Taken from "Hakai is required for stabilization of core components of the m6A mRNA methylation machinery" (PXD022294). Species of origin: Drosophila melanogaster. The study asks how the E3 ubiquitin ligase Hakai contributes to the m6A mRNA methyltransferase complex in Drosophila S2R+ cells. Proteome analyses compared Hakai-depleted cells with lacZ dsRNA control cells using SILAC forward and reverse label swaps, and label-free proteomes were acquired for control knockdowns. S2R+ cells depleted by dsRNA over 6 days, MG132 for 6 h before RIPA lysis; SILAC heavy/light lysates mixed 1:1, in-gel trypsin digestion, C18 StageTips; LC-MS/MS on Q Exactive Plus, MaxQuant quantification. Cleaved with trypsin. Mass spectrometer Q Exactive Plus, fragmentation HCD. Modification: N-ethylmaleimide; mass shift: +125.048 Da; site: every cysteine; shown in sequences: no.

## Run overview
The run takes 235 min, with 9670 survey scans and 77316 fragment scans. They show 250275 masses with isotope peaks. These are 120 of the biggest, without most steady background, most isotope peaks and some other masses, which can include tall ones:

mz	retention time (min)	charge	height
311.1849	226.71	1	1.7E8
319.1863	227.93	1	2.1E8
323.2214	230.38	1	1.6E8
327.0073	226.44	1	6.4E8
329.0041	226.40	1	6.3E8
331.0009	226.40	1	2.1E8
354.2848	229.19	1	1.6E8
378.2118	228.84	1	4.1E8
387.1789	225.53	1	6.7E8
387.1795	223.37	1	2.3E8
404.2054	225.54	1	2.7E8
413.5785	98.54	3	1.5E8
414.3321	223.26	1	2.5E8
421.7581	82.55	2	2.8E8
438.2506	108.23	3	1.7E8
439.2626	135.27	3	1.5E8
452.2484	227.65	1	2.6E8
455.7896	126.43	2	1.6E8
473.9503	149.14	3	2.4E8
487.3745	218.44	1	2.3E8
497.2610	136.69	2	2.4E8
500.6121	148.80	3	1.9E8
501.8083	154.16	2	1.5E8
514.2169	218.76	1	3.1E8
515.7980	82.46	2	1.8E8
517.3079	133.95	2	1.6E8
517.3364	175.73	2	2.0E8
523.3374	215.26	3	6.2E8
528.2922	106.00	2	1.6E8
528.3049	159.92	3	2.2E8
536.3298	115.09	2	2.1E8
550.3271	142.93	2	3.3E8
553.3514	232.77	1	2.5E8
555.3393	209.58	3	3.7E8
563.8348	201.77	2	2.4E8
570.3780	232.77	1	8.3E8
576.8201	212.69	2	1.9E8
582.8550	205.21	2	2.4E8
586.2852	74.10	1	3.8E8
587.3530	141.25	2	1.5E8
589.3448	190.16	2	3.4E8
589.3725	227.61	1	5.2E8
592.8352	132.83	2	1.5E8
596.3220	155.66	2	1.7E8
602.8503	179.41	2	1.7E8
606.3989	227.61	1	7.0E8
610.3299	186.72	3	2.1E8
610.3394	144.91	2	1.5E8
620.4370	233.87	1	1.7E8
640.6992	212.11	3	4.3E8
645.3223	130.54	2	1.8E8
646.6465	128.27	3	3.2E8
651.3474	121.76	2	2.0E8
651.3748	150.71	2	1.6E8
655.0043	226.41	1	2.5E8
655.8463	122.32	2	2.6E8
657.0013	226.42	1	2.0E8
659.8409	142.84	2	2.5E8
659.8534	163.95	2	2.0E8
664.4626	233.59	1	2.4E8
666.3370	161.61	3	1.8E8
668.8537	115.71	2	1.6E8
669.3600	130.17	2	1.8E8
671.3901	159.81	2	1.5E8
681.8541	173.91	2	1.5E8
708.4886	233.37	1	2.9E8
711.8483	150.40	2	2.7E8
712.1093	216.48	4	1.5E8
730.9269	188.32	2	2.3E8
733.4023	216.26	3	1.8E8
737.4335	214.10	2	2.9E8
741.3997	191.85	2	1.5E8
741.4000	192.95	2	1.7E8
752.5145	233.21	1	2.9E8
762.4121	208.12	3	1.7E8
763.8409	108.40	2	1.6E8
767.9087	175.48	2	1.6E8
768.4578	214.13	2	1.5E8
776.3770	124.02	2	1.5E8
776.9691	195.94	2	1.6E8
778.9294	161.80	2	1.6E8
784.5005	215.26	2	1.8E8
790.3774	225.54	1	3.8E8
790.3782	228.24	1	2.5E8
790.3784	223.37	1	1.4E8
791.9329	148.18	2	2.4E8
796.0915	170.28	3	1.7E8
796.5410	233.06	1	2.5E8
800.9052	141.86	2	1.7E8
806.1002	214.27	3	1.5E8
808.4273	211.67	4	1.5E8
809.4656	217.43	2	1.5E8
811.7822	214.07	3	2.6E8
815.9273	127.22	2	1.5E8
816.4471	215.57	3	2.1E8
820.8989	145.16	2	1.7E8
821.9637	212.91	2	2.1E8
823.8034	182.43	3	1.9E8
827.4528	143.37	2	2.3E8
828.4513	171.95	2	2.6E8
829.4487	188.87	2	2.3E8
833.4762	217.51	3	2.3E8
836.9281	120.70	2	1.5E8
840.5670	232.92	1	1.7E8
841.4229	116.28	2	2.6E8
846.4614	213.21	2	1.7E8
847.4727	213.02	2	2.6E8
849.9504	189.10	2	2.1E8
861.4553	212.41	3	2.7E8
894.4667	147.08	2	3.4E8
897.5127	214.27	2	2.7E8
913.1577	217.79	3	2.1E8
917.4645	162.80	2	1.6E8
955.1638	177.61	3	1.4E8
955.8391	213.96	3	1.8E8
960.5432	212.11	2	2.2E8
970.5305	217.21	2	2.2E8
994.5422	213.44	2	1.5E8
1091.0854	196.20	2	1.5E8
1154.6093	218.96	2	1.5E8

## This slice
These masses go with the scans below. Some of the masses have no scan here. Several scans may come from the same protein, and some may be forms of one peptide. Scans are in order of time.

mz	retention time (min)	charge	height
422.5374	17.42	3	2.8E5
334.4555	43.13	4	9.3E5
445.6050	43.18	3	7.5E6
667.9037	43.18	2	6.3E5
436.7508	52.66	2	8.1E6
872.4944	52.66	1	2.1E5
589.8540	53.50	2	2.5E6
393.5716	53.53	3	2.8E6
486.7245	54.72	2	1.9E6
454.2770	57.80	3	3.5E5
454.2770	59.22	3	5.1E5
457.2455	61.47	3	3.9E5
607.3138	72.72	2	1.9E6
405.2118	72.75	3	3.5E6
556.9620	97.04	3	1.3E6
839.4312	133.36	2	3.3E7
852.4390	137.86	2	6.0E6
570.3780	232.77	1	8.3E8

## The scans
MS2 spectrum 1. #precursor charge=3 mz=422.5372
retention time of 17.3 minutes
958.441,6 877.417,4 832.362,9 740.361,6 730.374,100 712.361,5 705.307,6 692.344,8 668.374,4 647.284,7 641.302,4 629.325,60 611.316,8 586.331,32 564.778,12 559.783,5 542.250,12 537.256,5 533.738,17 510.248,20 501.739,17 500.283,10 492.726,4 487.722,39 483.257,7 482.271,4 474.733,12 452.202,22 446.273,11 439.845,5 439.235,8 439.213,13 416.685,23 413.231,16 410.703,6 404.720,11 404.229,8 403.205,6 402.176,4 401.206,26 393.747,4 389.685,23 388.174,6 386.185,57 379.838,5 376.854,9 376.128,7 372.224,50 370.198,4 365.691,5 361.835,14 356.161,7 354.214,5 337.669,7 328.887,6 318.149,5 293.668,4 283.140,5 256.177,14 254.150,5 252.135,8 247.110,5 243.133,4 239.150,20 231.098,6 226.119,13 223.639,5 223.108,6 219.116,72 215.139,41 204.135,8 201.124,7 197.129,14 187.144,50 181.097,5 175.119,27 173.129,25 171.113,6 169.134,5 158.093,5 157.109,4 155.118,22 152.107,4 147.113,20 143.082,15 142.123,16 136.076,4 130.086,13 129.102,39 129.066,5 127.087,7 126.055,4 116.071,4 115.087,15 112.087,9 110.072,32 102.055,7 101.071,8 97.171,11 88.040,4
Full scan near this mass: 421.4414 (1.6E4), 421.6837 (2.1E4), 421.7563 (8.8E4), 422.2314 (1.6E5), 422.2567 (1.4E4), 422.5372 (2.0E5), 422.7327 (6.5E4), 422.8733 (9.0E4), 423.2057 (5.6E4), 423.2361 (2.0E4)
Assignment: KDEYTEPGAQK
Match confidence: 0.65
Other contenders: none close
Peaks accounted for:
88.040 → Imm-D
101.071 → Imm-Q
102.055 → Imm-E
129.102 → y1-H2O
130.086 → y1-NH3
136.076 → Imm-Y
147.113 → y1
226.119 → b2-H2O
365.691 → y7++
379.838 → y10+++
483.257 → y5-NH3
500.283 → y5
611.316 → y6-H2O
629.325 → y6
712.361 → y7-H2O
730.374 → y7

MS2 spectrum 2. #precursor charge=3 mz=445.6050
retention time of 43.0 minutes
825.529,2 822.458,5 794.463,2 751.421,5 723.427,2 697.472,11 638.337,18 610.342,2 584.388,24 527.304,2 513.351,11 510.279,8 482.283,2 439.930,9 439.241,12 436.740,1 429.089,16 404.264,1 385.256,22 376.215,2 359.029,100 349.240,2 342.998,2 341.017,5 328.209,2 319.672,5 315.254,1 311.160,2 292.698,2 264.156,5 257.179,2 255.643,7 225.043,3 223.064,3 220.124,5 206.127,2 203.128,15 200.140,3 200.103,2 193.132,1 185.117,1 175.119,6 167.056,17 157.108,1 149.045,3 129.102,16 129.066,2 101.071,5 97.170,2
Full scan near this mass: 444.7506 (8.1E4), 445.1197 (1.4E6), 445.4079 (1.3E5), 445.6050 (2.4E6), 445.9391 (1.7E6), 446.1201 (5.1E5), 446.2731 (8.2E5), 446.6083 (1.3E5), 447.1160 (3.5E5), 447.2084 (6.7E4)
Assignment: RGPQAQIAKPIR
Match confidence: 0.99
Other contenders: none close
Peaks accounted for:
101.071 → Imm-Q
157.108 → y1-H2O
175.119 → y1
193.132 → y3++
200.103 → QA internal
200.140 → AK internal
220.124 → b4++
255.643 → b5++
257.179 → y4++
292.698 → y5++
311.160 → b6-NH3++
319.672 → b6++
349.240 → y6++
376.215 → b7++
385.256 → y3
439.241 → b4
439.930 → parent-NH3+++
482.283 → a5
510.279 → b5
513.351 → y4
584.388 → y5
610.342 → a6
638.337 → b6
697.472 → y6
723.427 → a7
751.421 → b7
794.463 → a8
822.458 → b8
825.529 → y7

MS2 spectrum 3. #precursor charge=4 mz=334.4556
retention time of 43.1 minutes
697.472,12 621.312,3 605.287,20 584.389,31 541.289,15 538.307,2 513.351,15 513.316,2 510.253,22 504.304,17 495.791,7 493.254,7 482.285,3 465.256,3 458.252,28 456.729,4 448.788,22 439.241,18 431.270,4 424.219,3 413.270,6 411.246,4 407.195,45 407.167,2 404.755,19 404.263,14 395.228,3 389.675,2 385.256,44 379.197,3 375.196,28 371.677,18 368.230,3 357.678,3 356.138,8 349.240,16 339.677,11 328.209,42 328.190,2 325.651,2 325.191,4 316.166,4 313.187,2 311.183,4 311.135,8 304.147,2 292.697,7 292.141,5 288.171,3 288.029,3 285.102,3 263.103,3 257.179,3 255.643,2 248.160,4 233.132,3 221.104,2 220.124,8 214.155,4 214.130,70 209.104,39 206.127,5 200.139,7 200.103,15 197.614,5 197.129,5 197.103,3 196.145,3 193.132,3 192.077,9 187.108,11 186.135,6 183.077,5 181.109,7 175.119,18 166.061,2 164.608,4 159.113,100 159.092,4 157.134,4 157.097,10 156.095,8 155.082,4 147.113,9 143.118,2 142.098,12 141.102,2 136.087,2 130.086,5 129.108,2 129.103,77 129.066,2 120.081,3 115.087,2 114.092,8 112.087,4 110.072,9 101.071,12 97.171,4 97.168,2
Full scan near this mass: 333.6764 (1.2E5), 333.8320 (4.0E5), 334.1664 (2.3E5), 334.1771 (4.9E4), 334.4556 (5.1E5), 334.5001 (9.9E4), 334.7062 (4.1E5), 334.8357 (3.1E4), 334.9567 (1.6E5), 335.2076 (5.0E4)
The same neutral mass as scan 2, in a different charge state and at about the same time. The peaks in common include scan 2's y3, y3++, y4, y4++, y5, y5++, y6 and y6++.
Assignment: RGPQAQIAKPIR
Match confidence: 0.99
Other contenders: none close
Peaks accounted for:
101.071 → Imm-Q
112.087 → Imm-R-NH3
156.095 → b3++
175.119 → y1
186.135 → a2
193.132 → y3++
197.103 → b2-NH3
214.130 → b2
220.124 → b4++
255.643 → b5++
257.179 → y4++
292.697 → y5++
311.183 → b3
313.187 → AQI internal
349.240 → y6++
368.230 → y3-NH3
385.256 → y3
404.755 → y7-NH3++
411.246 → a4
413.270 → y7++
439.241 → b4
448.788 → y8++
493.254 → b5-NH3
504.304 → y9-NH3++
513.351 → y4
584.389 → y5
621.312 → b6-NH3
697.472 → y6

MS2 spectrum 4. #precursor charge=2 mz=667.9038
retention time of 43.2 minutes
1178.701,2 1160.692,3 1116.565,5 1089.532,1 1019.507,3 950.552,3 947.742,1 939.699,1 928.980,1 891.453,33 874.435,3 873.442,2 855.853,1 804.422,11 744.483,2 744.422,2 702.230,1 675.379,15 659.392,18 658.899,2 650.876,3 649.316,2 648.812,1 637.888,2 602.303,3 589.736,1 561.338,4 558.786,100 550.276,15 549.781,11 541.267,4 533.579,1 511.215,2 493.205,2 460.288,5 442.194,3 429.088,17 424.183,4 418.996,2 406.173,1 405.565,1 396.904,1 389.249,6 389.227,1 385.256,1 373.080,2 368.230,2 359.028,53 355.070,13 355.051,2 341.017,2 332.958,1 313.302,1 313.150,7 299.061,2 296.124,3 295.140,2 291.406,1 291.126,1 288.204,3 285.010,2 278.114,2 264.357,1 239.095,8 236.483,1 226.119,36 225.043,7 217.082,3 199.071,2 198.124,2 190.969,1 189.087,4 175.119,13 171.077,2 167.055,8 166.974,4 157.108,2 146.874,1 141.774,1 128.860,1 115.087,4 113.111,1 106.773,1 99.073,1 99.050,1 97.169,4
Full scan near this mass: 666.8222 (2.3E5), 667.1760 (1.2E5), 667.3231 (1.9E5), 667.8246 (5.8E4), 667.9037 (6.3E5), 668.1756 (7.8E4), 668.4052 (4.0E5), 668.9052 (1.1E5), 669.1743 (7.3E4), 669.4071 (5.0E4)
Assignment: RGPQAQIAKPIR
Match confidence: 0.90
Other contenders: none close
Peaks accounted for:
157.108 → y1-H2O
175.119 → y1
288.204 → y2
368.230 → y3-NH3
385.256 → y3
561.338 → y10++
658.899 → parent-H2O++
659.392 → parent-NH3++
950.552 → b9
1160.692 → b11
1178.701 → y11
Further peaks fit a co-eluting peptide: ESPQSENTATLR/2 at m/z 666.82, with b2 217.082, y3 389.249, b4 442.194, y4 460.288, y6 675.379, y7 804.422, y8 891.453, y9 1019.507, y10 1116.565

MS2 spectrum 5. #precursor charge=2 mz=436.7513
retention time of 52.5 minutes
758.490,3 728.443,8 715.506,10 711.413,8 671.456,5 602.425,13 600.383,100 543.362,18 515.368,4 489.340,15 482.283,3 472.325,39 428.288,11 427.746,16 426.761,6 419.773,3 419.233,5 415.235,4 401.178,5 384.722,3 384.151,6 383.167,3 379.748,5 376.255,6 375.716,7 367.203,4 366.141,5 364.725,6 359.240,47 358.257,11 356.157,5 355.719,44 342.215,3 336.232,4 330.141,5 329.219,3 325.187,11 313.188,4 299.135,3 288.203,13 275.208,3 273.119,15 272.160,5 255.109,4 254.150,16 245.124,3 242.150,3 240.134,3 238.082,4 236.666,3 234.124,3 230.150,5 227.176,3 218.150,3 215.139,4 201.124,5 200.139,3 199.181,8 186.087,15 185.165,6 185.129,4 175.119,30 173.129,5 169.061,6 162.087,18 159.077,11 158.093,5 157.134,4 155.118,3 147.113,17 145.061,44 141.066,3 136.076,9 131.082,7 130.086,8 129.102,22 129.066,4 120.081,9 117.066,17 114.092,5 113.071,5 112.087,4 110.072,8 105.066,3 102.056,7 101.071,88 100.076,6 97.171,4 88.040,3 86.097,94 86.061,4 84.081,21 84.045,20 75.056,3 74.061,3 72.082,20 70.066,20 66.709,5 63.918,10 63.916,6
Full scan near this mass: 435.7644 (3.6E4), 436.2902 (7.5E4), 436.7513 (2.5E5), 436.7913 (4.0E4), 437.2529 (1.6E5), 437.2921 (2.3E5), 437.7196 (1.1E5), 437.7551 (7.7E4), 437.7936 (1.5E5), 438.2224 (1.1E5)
Assignment: SGQGAIAIR
Match confidence: 0.99
Other contenders: none close
Peaks accounted for:
84.045 → Imm-Q-NH3
86.097 → Imm-L/I
101.071 → Imm-Q
112.087 → Imm-R-NH3
117.066 → a2
129.066 → GA internal
145.061 → b2
157.134 → AI-CO internal
158.093 → y1-NH3
175.119 → y1
185.129 → AI internal
186.087 → GQ internal
236.666 → y4++
242.150 → GAI internal
245.124 → a3
255.109 → b3-H2O
273.119 → b3
288.203 → y2
313.188 → GAIA internal
330.141 → b4
342.215 → y3-NH3
359.240 → y3
364.725 → y7++
383.167 → b5-H2O
384.151 → b5-NH3
384.722 → y8-NH3++
401.178 → b5
427.746 → parent-H2O++
472.325 → y4
543.362 → y5
600.383 → y6
711.413 → y7-NH3
728.443 → y7

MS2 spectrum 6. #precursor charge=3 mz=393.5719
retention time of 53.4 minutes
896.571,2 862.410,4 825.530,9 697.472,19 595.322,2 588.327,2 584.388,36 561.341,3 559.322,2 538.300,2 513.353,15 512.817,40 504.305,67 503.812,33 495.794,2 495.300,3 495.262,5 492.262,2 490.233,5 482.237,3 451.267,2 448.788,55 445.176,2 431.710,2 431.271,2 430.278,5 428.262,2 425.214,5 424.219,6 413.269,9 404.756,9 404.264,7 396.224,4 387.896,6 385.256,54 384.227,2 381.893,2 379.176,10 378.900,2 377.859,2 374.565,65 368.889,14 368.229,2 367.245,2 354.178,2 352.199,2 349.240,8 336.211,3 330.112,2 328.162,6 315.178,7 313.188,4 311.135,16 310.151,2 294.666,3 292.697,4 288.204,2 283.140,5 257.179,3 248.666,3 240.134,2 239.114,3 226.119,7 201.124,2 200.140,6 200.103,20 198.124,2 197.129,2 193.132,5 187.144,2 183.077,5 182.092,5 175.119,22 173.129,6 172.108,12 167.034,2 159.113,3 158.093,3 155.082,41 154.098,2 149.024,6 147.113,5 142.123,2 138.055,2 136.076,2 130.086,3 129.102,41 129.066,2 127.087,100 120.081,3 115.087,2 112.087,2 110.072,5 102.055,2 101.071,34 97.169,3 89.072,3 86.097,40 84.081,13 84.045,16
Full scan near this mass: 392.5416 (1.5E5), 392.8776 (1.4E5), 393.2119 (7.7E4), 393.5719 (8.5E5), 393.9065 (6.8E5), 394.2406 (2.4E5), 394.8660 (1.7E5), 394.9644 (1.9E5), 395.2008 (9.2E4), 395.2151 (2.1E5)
Compared with scan 4, the neutral mass is about 156.10 Da lighter. The peaks in common include that scan's y1, y2, y3 and y10++.
Assignment: GPQAQIAKPIR
Match confidence: 0.99
Other contenders: none close
Peaks accounted for:
84.045 → Imm-Q-NH3
84.081 → Imm-K-NH3
86.097 → Imm-L/I
101.071 → Imm-Q
112.087 → Imm-R-NH3
127.087 → a2
155.082 → b2
158.093 → y1-NH3
172.108 → QA-CO internal
175.119 → y1
193.132 → y3++
198.124 → PQ-CO internal
200.103 → QA internal
200.140 → AK internal
226.119 → PQ internal
248.666 → y4-NH3++
257.179 → y4++
283.140 → b3
288.204 → y2
292.697 → y5++
313.188 → AQI internal
328.162 → QAQ internal
349.240 → y6++
354.178 → b4
367.245 → y3-H2O
368.229 → y3-NH3
374.565 → y10+++
384.227 → AQIA internal
385.256 → y3
387.896 → parent-NH3+++
404.756 → y7-NH3++
413.269 → y7++
425.214 → PQAQ internal
448.788 → y8++
482.237 → b5
504.305 → y9-NH3++
512.817 → y9++
513.353 → y4
538.300 → PQAQI internal
561.341 → y10++
584.388 → y5
595.322 → b6
697.472 → y6
825.530 → y7
896.571 → y8

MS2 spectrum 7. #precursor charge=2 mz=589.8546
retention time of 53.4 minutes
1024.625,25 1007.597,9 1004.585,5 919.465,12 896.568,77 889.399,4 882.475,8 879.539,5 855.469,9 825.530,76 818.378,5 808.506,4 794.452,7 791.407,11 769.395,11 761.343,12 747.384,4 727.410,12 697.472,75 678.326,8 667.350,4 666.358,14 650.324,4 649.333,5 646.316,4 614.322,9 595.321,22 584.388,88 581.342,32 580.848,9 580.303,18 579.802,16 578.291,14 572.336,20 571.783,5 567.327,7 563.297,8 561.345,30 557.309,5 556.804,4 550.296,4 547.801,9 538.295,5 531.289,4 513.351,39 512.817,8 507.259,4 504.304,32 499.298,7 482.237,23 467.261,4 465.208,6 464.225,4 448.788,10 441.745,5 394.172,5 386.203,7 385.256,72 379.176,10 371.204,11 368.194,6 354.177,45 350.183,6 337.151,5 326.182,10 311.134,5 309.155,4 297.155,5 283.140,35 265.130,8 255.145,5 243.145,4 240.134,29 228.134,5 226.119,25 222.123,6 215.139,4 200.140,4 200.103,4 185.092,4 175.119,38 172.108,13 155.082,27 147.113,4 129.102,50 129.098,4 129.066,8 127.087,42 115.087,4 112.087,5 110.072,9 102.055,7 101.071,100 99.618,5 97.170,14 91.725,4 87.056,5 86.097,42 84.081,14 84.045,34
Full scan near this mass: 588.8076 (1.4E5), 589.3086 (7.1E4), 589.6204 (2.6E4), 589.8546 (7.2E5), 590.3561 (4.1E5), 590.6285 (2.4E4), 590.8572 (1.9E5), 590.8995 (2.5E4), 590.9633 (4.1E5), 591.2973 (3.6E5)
Same neutral mass as scan 6, at another charge and at about the same time. The peaks in common include scan 6's y4, y5, y6, y7, y8, y8++, y9++ and y10++.
Assignment: GPQAQIAKPIR
Match confidence: 0.99
Other contenders: none close
Peaks accounted for:
84.045 → Imm-Q-NH3
84.081 → Imm-K-NH3
86.097 → Imm-L/I
101.071 → Imm-Q
112.087 → Imm-R-NH3
127.087 → a2
155.082 → b2
172.108 → QA-CO internal
175.119 → y1
200.103 → QA internal
200.140 → AK internal
226.119 → PQ internal
255.145 → a3
265.130 → b3-H2O
283.140 → b3
297.155 → PQA internal
326.182 → a4
337.151 → b4-NH3
354.177 → b4
385.256 → y3
448.788 → y8++
464.225 → b5-H2O
465.208 → b5-NH3
482.237 → b5
504.304 → y9-NH3++
512.817 → y9++
513.351 → y4
538.295 → PQAQI internal
561.345 → y10++
567.327 → a6
578.291 → b6-NH3
580.848 → parent-H2O++
581.342 → parent-NH3++
584.388 → y5
595.321 → b6
649.333 → b7-NH3
666.358 → b7
697.472 → y6
794.452 → b8
808.506 → y7-NH3
825.530 → y7
879.539 → y8-NH3
896.568 → y8
1004.585 → b10
1007.597 → y9-NH3
1024.625 → y9

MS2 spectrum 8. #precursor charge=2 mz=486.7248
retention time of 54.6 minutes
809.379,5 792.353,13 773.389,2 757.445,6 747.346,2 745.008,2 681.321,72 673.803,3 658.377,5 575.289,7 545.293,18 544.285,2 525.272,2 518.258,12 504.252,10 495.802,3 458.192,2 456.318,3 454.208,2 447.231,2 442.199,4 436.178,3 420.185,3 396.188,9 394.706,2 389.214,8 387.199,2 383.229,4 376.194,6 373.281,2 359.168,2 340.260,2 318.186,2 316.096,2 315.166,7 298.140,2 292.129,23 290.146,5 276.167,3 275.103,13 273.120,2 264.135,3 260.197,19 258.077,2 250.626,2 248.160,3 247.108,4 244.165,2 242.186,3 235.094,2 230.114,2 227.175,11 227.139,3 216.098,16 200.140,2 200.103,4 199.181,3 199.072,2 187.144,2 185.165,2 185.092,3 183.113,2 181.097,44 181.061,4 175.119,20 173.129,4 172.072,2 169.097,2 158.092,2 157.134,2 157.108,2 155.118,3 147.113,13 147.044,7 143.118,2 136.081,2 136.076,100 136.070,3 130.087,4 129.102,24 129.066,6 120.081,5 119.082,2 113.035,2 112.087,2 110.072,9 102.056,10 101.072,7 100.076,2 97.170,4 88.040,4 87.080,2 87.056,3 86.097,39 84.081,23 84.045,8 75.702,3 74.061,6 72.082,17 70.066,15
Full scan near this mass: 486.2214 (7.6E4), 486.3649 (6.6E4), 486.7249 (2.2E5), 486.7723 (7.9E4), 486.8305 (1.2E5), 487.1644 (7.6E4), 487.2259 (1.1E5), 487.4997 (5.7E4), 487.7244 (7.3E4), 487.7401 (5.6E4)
Assignment: YQYEVDR
Match confidence: 0.99
Other contenders: none close
Peaks accounted for:
72.082 → Imm-V
84.045 → Imm-E-H2O
88.040 → Imm-D
101.072 → Imm-Q
102.056 → Imm-E
112.087 → Imm-R-NH3
136.076 → Imm-Y
157.108 → y1-H2O
158.092 → y1-NH3
175.119 → y1
250.626 → y4-H2O++
264.135 → a2
273.120 → y2-NH3
275.103 → b2-NH3
290.146 → y2
292.129 → b2
389.214 → y3
396.188 → y6-H2O++
518.258 → y4
681.321 → y5
792.353 → y6-NH3
809.379 → y6

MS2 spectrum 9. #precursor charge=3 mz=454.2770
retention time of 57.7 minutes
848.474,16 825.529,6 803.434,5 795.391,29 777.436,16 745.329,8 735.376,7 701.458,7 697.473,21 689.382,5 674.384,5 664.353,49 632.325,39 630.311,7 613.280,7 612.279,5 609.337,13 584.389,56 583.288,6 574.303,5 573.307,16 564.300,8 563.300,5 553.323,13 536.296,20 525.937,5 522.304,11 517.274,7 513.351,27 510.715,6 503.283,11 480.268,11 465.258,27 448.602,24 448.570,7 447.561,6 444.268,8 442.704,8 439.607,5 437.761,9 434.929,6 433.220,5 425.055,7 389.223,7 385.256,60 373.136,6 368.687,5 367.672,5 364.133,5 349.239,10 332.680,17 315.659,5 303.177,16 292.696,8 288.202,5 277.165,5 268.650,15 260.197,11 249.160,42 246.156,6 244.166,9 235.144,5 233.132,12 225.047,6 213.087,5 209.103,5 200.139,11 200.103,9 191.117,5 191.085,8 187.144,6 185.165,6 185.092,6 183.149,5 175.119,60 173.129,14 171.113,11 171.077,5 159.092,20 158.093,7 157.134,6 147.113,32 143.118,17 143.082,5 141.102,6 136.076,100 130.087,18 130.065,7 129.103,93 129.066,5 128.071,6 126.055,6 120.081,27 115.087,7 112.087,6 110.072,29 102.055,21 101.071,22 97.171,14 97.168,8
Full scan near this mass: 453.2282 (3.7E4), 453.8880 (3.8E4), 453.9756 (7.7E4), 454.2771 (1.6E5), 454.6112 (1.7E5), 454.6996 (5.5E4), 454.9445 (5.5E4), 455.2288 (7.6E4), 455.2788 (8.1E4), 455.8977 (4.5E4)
Against scan 3, this peptide measures about 26.02 Da heavier. Recurring here: that scan's y1, y3, y4, y5, y5++, y6 and y6++. Shifted by that mass, divided by the ion's charge: scan 3's b4 to 465.258, b4++ to 233.132, b5++ to 268.650.
Assignment: [Delta:H(2)C(2)]-RGPQAQIAKPIR
Match confidence: 0.75
Other contenders: none close
Peaks accounted for:
101.071 → Imm-Q
112.087 → Imm-R-NH3
158.093 → y1-NH3
175.119 → y1
233.132 → b4++
268.650 → b5++
288.202 → y2
292.696 → y5++
332.680 → b6++
349.239 → y6++
385.256 → y3
389.223 → b7++
448.602 → parent-NH3+++
465.258 → b4
513.351 → y4
536.296 → b5
584.389 → y5
609.337 → PQAQIA internal
664.353 → b6
697.473 → y6
777.436 → b7
825.529 → y7
848.474 → b8

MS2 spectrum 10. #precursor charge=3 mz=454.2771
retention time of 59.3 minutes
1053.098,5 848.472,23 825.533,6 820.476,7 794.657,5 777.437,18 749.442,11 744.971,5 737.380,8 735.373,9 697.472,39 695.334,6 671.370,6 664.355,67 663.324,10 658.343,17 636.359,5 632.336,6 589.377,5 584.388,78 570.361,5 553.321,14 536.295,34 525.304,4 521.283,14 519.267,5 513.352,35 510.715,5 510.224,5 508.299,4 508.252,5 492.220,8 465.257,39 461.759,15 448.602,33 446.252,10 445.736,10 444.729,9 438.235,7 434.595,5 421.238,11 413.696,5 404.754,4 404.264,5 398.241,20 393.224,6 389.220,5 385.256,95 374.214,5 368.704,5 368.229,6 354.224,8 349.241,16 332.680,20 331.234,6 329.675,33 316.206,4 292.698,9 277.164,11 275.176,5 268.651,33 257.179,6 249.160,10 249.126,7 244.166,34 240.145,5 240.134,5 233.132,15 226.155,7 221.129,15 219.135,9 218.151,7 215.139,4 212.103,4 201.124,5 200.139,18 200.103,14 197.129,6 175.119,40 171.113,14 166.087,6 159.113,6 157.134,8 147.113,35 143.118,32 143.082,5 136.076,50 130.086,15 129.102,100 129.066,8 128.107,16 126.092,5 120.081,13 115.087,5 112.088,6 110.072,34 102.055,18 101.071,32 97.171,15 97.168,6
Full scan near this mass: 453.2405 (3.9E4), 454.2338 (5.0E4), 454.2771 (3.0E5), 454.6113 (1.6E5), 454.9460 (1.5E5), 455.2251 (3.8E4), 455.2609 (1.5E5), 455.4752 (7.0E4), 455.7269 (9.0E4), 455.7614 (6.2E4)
Against scan 3, this peptide measures about 26.02 Da heavier. Shared peaks include that scan's y1, y3, y4, y4++, y5, y5++, y6 and y6++. Shifted by that mass, divided by the ion's charge: that scan's b2 to 240.145, b4 to 465.257, b4++ to 233.132, b5++ to 268.651.
Assignment: [Delta:H(2)C(2)]-RGPQAQIAKPIR
Match confidence: 0.80
Other contenders: none close
Peaks accounted for:
101.071 → Imm-Q
112.088 → Imm-R-NH3
175.119 → y1
200.103 → QA internal
200.139 → AK internal
226.155 → KP internal
233.132 → b4++
240.145 → b2
257.179 → y4++
268.651 → b5++
292.698 → y5++
332.680 → b6++
349.241 → y6++
368.229 → y3-NH3
385.256 → y3
389.220 → b7++
404.754 → y7-NH3++
448.602 → parent-NH3+++
465.257 → b4
508.299 → a5
513.352 → y4
519.267 → b5-NH3
536.295 → b5
584.388 → y5
636.359 → a6
664.355 → b6
697.472 → y6
749.442 → a7
777.437 → b7
820.476 → a8
825.533 → y7
848.472 → b8

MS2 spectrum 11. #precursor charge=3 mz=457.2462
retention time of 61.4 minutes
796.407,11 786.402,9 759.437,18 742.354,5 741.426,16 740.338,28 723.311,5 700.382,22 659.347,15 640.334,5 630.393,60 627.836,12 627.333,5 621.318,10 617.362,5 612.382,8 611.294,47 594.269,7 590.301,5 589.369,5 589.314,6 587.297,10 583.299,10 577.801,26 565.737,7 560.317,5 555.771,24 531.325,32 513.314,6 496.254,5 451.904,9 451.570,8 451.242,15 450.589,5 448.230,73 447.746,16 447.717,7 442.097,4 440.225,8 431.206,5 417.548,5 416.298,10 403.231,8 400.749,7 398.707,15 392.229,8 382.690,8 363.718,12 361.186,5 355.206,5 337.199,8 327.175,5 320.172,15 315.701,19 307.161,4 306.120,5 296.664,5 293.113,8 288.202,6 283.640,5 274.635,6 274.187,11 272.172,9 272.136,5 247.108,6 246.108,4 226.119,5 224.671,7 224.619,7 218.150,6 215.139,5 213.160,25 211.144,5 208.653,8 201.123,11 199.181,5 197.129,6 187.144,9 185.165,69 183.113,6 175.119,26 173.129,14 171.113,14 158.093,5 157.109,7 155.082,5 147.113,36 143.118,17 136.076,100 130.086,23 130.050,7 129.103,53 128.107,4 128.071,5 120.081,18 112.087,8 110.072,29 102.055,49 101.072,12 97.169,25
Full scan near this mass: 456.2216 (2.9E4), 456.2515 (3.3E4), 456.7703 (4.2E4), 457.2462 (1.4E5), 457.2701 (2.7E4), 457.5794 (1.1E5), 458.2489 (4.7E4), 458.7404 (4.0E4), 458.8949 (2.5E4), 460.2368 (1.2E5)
Assignment: RYQYEVDRIK
Match confidence: 0.99
Other contenders: none close
Peaks accounted for:
101.072 → Imm-Q
102.055 → Imm-E
112.087 → Imm-R-NH3
129.103 → y1-H2O
130.086 → y1-NH3
136.076 → Imm-Y
147.113 → y1
208.653 → y3++
224.619 → b3++
272.136 → DR internal
293.113 → YE internal
315.701 → y5++
320.172 → b2
416.298 → y3
431.206 → b3-NH3
448.230 → b3
451.242 → parent-H2O+++
451.570 → parent-NH3+++
451.904 → parent-NH3+++ 13C
513.314 → y4-H2O
531.325 → y4
555.771 → b8++
583.299 → a4
594.269 → b4-NH3
611.294 → b4
612.382 → y5-H2O
630.393 → y5
723.311 → b5-NH3
740.338 → b5
741.426 → y6-H2O
759.437 → y6

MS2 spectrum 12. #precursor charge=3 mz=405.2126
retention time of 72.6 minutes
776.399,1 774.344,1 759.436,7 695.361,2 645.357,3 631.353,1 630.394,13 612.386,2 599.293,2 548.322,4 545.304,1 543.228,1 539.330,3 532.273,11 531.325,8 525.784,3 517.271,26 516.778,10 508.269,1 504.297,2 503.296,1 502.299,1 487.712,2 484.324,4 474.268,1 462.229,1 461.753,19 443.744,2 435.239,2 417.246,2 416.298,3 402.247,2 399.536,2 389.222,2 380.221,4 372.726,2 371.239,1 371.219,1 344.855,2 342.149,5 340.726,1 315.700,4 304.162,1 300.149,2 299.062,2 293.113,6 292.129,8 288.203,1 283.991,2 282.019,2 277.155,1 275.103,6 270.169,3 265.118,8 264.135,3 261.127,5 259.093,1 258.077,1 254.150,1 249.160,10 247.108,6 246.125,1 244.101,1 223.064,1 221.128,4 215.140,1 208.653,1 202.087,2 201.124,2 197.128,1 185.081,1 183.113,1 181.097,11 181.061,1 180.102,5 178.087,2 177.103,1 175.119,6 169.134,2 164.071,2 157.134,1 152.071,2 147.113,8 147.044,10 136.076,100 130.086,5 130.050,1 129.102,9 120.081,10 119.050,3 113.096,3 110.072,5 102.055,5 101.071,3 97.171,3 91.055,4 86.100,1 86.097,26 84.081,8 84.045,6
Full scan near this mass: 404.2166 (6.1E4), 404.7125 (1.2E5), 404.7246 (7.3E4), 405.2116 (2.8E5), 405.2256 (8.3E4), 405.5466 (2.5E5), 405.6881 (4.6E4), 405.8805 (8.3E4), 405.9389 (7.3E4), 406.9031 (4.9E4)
Compared with scan 11, the neutral mass is about 156.10 Da lighter. The peaks in common include that scan's y1, y3, y3++, y4, y5, y5++ and y6. Moved by the same mass: scan 11's b3 to 292.129 (b2 here).
Assignment: YQYEVDRIK
Match confidence: 0.99
Other contenders: none close
Peaks accounted for:
84.045 → Imm-E-H2O
84.081 → Imm-K-NH3
86.097 → Imm-L/I
101.071 → Imm-Q
102.055 → Imm-E
129.102 → y1-H2O
130.086 → y1-NH3
136.076 → Imm-Y
147.113 → y1
208.653 → y3++
264.135 → a2
265.118 → YE-CO internal
275.103 → b2-NH3
292.129 → b2
293.113 → YE internal
315.700 → y5++
371.219 → y6-H2O++
380.221 → y6++
399.536 → parent-NH3+++
416.298 → y3
461.753 → y7++
516.778 → y8-H2O++
517.271 → y8-NH3++
525.784 → y8++
531.325 → y4
612.386 → y5-H2O
630.394 → y5
759.436 → y6

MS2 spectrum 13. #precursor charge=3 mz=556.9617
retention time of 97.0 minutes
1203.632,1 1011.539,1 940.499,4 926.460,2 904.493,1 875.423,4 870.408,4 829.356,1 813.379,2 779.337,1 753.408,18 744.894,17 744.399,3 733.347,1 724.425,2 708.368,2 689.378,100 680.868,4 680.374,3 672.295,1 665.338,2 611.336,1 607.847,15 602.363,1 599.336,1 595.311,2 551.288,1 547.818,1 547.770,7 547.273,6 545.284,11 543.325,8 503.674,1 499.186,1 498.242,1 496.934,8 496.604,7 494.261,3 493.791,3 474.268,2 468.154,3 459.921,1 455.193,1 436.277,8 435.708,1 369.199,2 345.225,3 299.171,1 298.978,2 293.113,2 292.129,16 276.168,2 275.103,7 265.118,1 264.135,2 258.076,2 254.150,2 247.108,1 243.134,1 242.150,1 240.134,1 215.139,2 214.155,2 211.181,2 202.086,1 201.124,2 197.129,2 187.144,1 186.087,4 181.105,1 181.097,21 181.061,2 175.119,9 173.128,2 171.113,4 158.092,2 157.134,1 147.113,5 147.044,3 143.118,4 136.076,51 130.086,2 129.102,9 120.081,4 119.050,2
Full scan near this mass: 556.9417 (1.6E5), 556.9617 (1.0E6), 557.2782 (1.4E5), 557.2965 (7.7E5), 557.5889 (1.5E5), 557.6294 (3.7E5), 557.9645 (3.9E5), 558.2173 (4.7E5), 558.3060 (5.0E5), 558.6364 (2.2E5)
Relative to scan 12, the neutral mass is about 455.25 Da heavier. Recurring here: that scan's b2. Moved by the same mass, divided by the ion's charge: that scan's y1 to 602.363 (y5 here), y3++ to 436.277 (y7++ here), y5++ to 543.325 (y9++ here), y6++ to 607.847 (y10++ here), y7++ to 689.378 (y11++ here).
Assignment: YQYEVDRIKEAVR
Match confidence: 0.99
Other contenders: none close
Peaks accounted for:
136.076 → Imm-Y
143.118 → AV-CO internal
158.092 → y1-NH3
171.113 → AV internal
175.119 → y1
264.135 → a2
265.118 → YE-CO internal
275.103 → b2-NH3
292.129 → b2
293.113 → YE internal
345.225 → y3
436.277 → y7++
455.193 → b3
459.921 → y11+++
474.268 → y4
493.791 → y8++
543.325 → y9++
551.288 → parent-NH3+++
599.336 → y10-NH3++
602.363 → y5
607.847 → y10++
680.374 → y11-H2O++
680.868 → y11-NH3++
689.378 → y11++
744.399 → y12-H2O++
744.894 → y12-NH3++
753.408 → y12++

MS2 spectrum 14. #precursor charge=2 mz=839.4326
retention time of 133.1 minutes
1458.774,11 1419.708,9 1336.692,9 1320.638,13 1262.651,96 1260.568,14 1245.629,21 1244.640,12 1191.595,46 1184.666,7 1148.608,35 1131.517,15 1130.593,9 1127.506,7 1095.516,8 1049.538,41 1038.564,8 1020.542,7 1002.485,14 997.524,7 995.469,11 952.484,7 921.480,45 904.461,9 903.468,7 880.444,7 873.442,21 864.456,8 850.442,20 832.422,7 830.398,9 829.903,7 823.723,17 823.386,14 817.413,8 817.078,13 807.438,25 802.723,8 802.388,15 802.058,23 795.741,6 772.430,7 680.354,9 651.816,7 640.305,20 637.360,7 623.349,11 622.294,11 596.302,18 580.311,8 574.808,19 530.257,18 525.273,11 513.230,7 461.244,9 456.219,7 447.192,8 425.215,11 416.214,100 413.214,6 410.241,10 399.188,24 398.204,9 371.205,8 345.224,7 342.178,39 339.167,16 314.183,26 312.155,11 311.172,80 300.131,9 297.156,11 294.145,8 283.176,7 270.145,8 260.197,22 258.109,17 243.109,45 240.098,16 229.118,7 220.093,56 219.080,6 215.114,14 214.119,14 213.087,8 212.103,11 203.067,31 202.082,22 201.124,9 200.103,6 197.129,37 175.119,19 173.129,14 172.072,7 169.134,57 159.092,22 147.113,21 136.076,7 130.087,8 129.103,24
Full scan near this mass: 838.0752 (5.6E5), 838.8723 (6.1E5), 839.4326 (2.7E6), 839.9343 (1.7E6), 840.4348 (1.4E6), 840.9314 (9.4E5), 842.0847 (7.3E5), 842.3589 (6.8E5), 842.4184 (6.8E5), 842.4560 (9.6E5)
Assignment: GGGAVGGPSPLAQVNPVNS
Match confidence: 0.99
Other contenders: none close
Peaks accounted for:
169.134 → PV-CO internal
172.072 → b3
197.129 → PV internal
200.103 → AQ internal
202.082 → y2-H2O
203.067 → y2-NH3
212.103 → NP internal
214.119 → VN internal
215.114 → a4
220.093 → y2
243.109 → b4
311.172 → VNP internal
314.183 → a5
339.167 → GPSP internal
342.178 → b5
398.204 → y4-H2O
399.188 → y4-NH3
410.241 → PLAQ internal
413.214 → AQVN internal
416.214 → y4
425.215 → NPVN internal
456.219 → b7
513.230 → y5-NH3
530.257 → y5
622.294 → b9-H2O
623.349 → PLAQVN internal
640.305 → b9
850.442 → b11
903.468 → b12-H2O
921.480 → b12
1020.542 → y10-H2O
1038.564 → y10
1049.538 → b13
1130.593 → b14-H2O
1148.608 → b14
1244.640 → b15-H2O
1245.629 → b15-NH3
1262.651 → b15
1336.692 → y14
1458.774 → b17

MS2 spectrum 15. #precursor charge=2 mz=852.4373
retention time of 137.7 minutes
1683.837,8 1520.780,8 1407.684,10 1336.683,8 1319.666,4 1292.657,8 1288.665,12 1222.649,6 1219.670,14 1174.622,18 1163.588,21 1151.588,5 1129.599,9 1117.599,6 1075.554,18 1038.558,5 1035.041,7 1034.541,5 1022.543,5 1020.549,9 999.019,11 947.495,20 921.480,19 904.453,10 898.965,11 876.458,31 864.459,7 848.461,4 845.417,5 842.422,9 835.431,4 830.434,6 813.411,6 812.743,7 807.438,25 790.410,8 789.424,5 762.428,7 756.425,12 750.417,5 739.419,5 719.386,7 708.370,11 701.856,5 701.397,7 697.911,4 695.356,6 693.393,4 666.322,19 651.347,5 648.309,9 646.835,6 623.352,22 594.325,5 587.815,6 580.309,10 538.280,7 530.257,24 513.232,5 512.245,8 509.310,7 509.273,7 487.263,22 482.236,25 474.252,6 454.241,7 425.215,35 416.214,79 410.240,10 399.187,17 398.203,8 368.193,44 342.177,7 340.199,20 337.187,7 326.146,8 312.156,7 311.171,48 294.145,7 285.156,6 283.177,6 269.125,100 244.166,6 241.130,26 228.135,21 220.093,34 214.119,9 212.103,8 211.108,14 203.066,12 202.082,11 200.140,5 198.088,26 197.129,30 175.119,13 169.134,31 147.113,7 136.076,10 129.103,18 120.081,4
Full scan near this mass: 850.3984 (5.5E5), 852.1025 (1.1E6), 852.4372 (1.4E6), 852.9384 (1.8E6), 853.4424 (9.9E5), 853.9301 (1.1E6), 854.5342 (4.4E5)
Against scan 14, the neutral mass is about 26.01 Da heavier. Recurring here: that scan's y2, y4, y5, y10 and y14. Moved by the same mass: scan 14's b3 to 198.088, b4 to 269.125, b5 to 368.193, b7 to 482.236, b9 to 666.322.
Assignment: [Delta:H(2)C(2)]-GGGAVGGPSPLAQVNPVNS
Match confidence: 0.85
Other contenders: none close
Peaks accounted for:
169.134 → PV-CO internal
197.129 → PV internal
198.088 → b3
200.140 → QV-CO internal
202.082 → y2-H2O
203.066 → y2-NH3
212.103 → NP internal
214.119 → VN internal
220.093 → y2
228.135 → QV internal
241.130 → a4
269.125 → b4
285.156 → GGAV internal
311.171 → VNP internal
340.199 → a5
342.177 → QVN internal
368.193 → b5
398.203 → y4-H2O
399.187 → y4-NH3
410.240 → PLAQ internal
416.214 → y4
425.215 → b6
454.241 → a7
482.236 → b7
509.310 → PLAQV internal
512.245 → y5-H2O
513.232 → y5-NH3
530.257 → y5
594.325 → PSPLAQ internal
623.352 → PLAQVN internal
648.309 → b9-H2O
666.322 → b9
848.461 → a11
876.458 → b11
947.495 → b12
1020.549 → y10-H2O
1038.558 → y10
1075.554 → b13
1174.622 → b14
1222.649 → y12
1288.665 → b15
1319.666 → y14-NH3
1336.683 → y14

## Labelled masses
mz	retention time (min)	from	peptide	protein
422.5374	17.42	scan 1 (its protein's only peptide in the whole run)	KDEYTEPGAQK (uncertain)	Trp1, if the peptide is right (rests on one peptide)
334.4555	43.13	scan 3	RGPQAQIAKPIR	Khc
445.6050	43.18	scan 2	RGPQAQIAKPIR	Khc
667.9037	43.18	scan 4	RGPQAQIAKPIR	Khc
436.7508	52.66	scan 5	SGQGAIAIR	Khc
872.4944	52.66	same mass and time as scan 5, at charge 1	SGQGAIAIR	Khc
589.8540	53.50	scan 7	GPQAQIAKPIR	Khc
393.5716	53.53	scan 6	GPQAQIAKPIR	Khc
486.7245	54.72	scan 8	YQYEVDR	Khc
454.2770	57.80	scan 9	[Delta:H(2)C(2)]-RGPQAQIAKPIR (uncertain)	Khc, if the peptide is right
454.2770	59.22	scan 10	[Delta:H(2)C(2)]-RGPQAQIAKPIR (uncertain)	Khc, if the peptide is right
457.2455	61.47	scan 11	RYQYEVDRIK	Khc
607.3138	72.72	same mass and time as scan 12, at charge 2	YQYEVDRIK	Khc
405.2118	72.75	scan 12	YQYEVDRIK	Khc
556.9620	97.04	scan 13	YQYEVDRIKEAVR	Khc
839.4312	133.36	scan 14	GGGAVGGPSPLAQVNPVNS	Khc
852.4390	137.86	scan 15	[Delta:H(2)C(2)]-GGGAVGGPSPLAQVNPVNS	Khc
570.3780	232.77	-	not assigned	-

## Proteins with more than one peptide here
- Scans 2, 3, 4, 5, 6, 7, 8, 11, 12, 13, 14 and 15: 8 peptides of Kinesin heavy chain (Khc, P17210). These scans cover residues 916-929 and 936-975 of its 975 residues. Scans 9 and 10 may belong here too.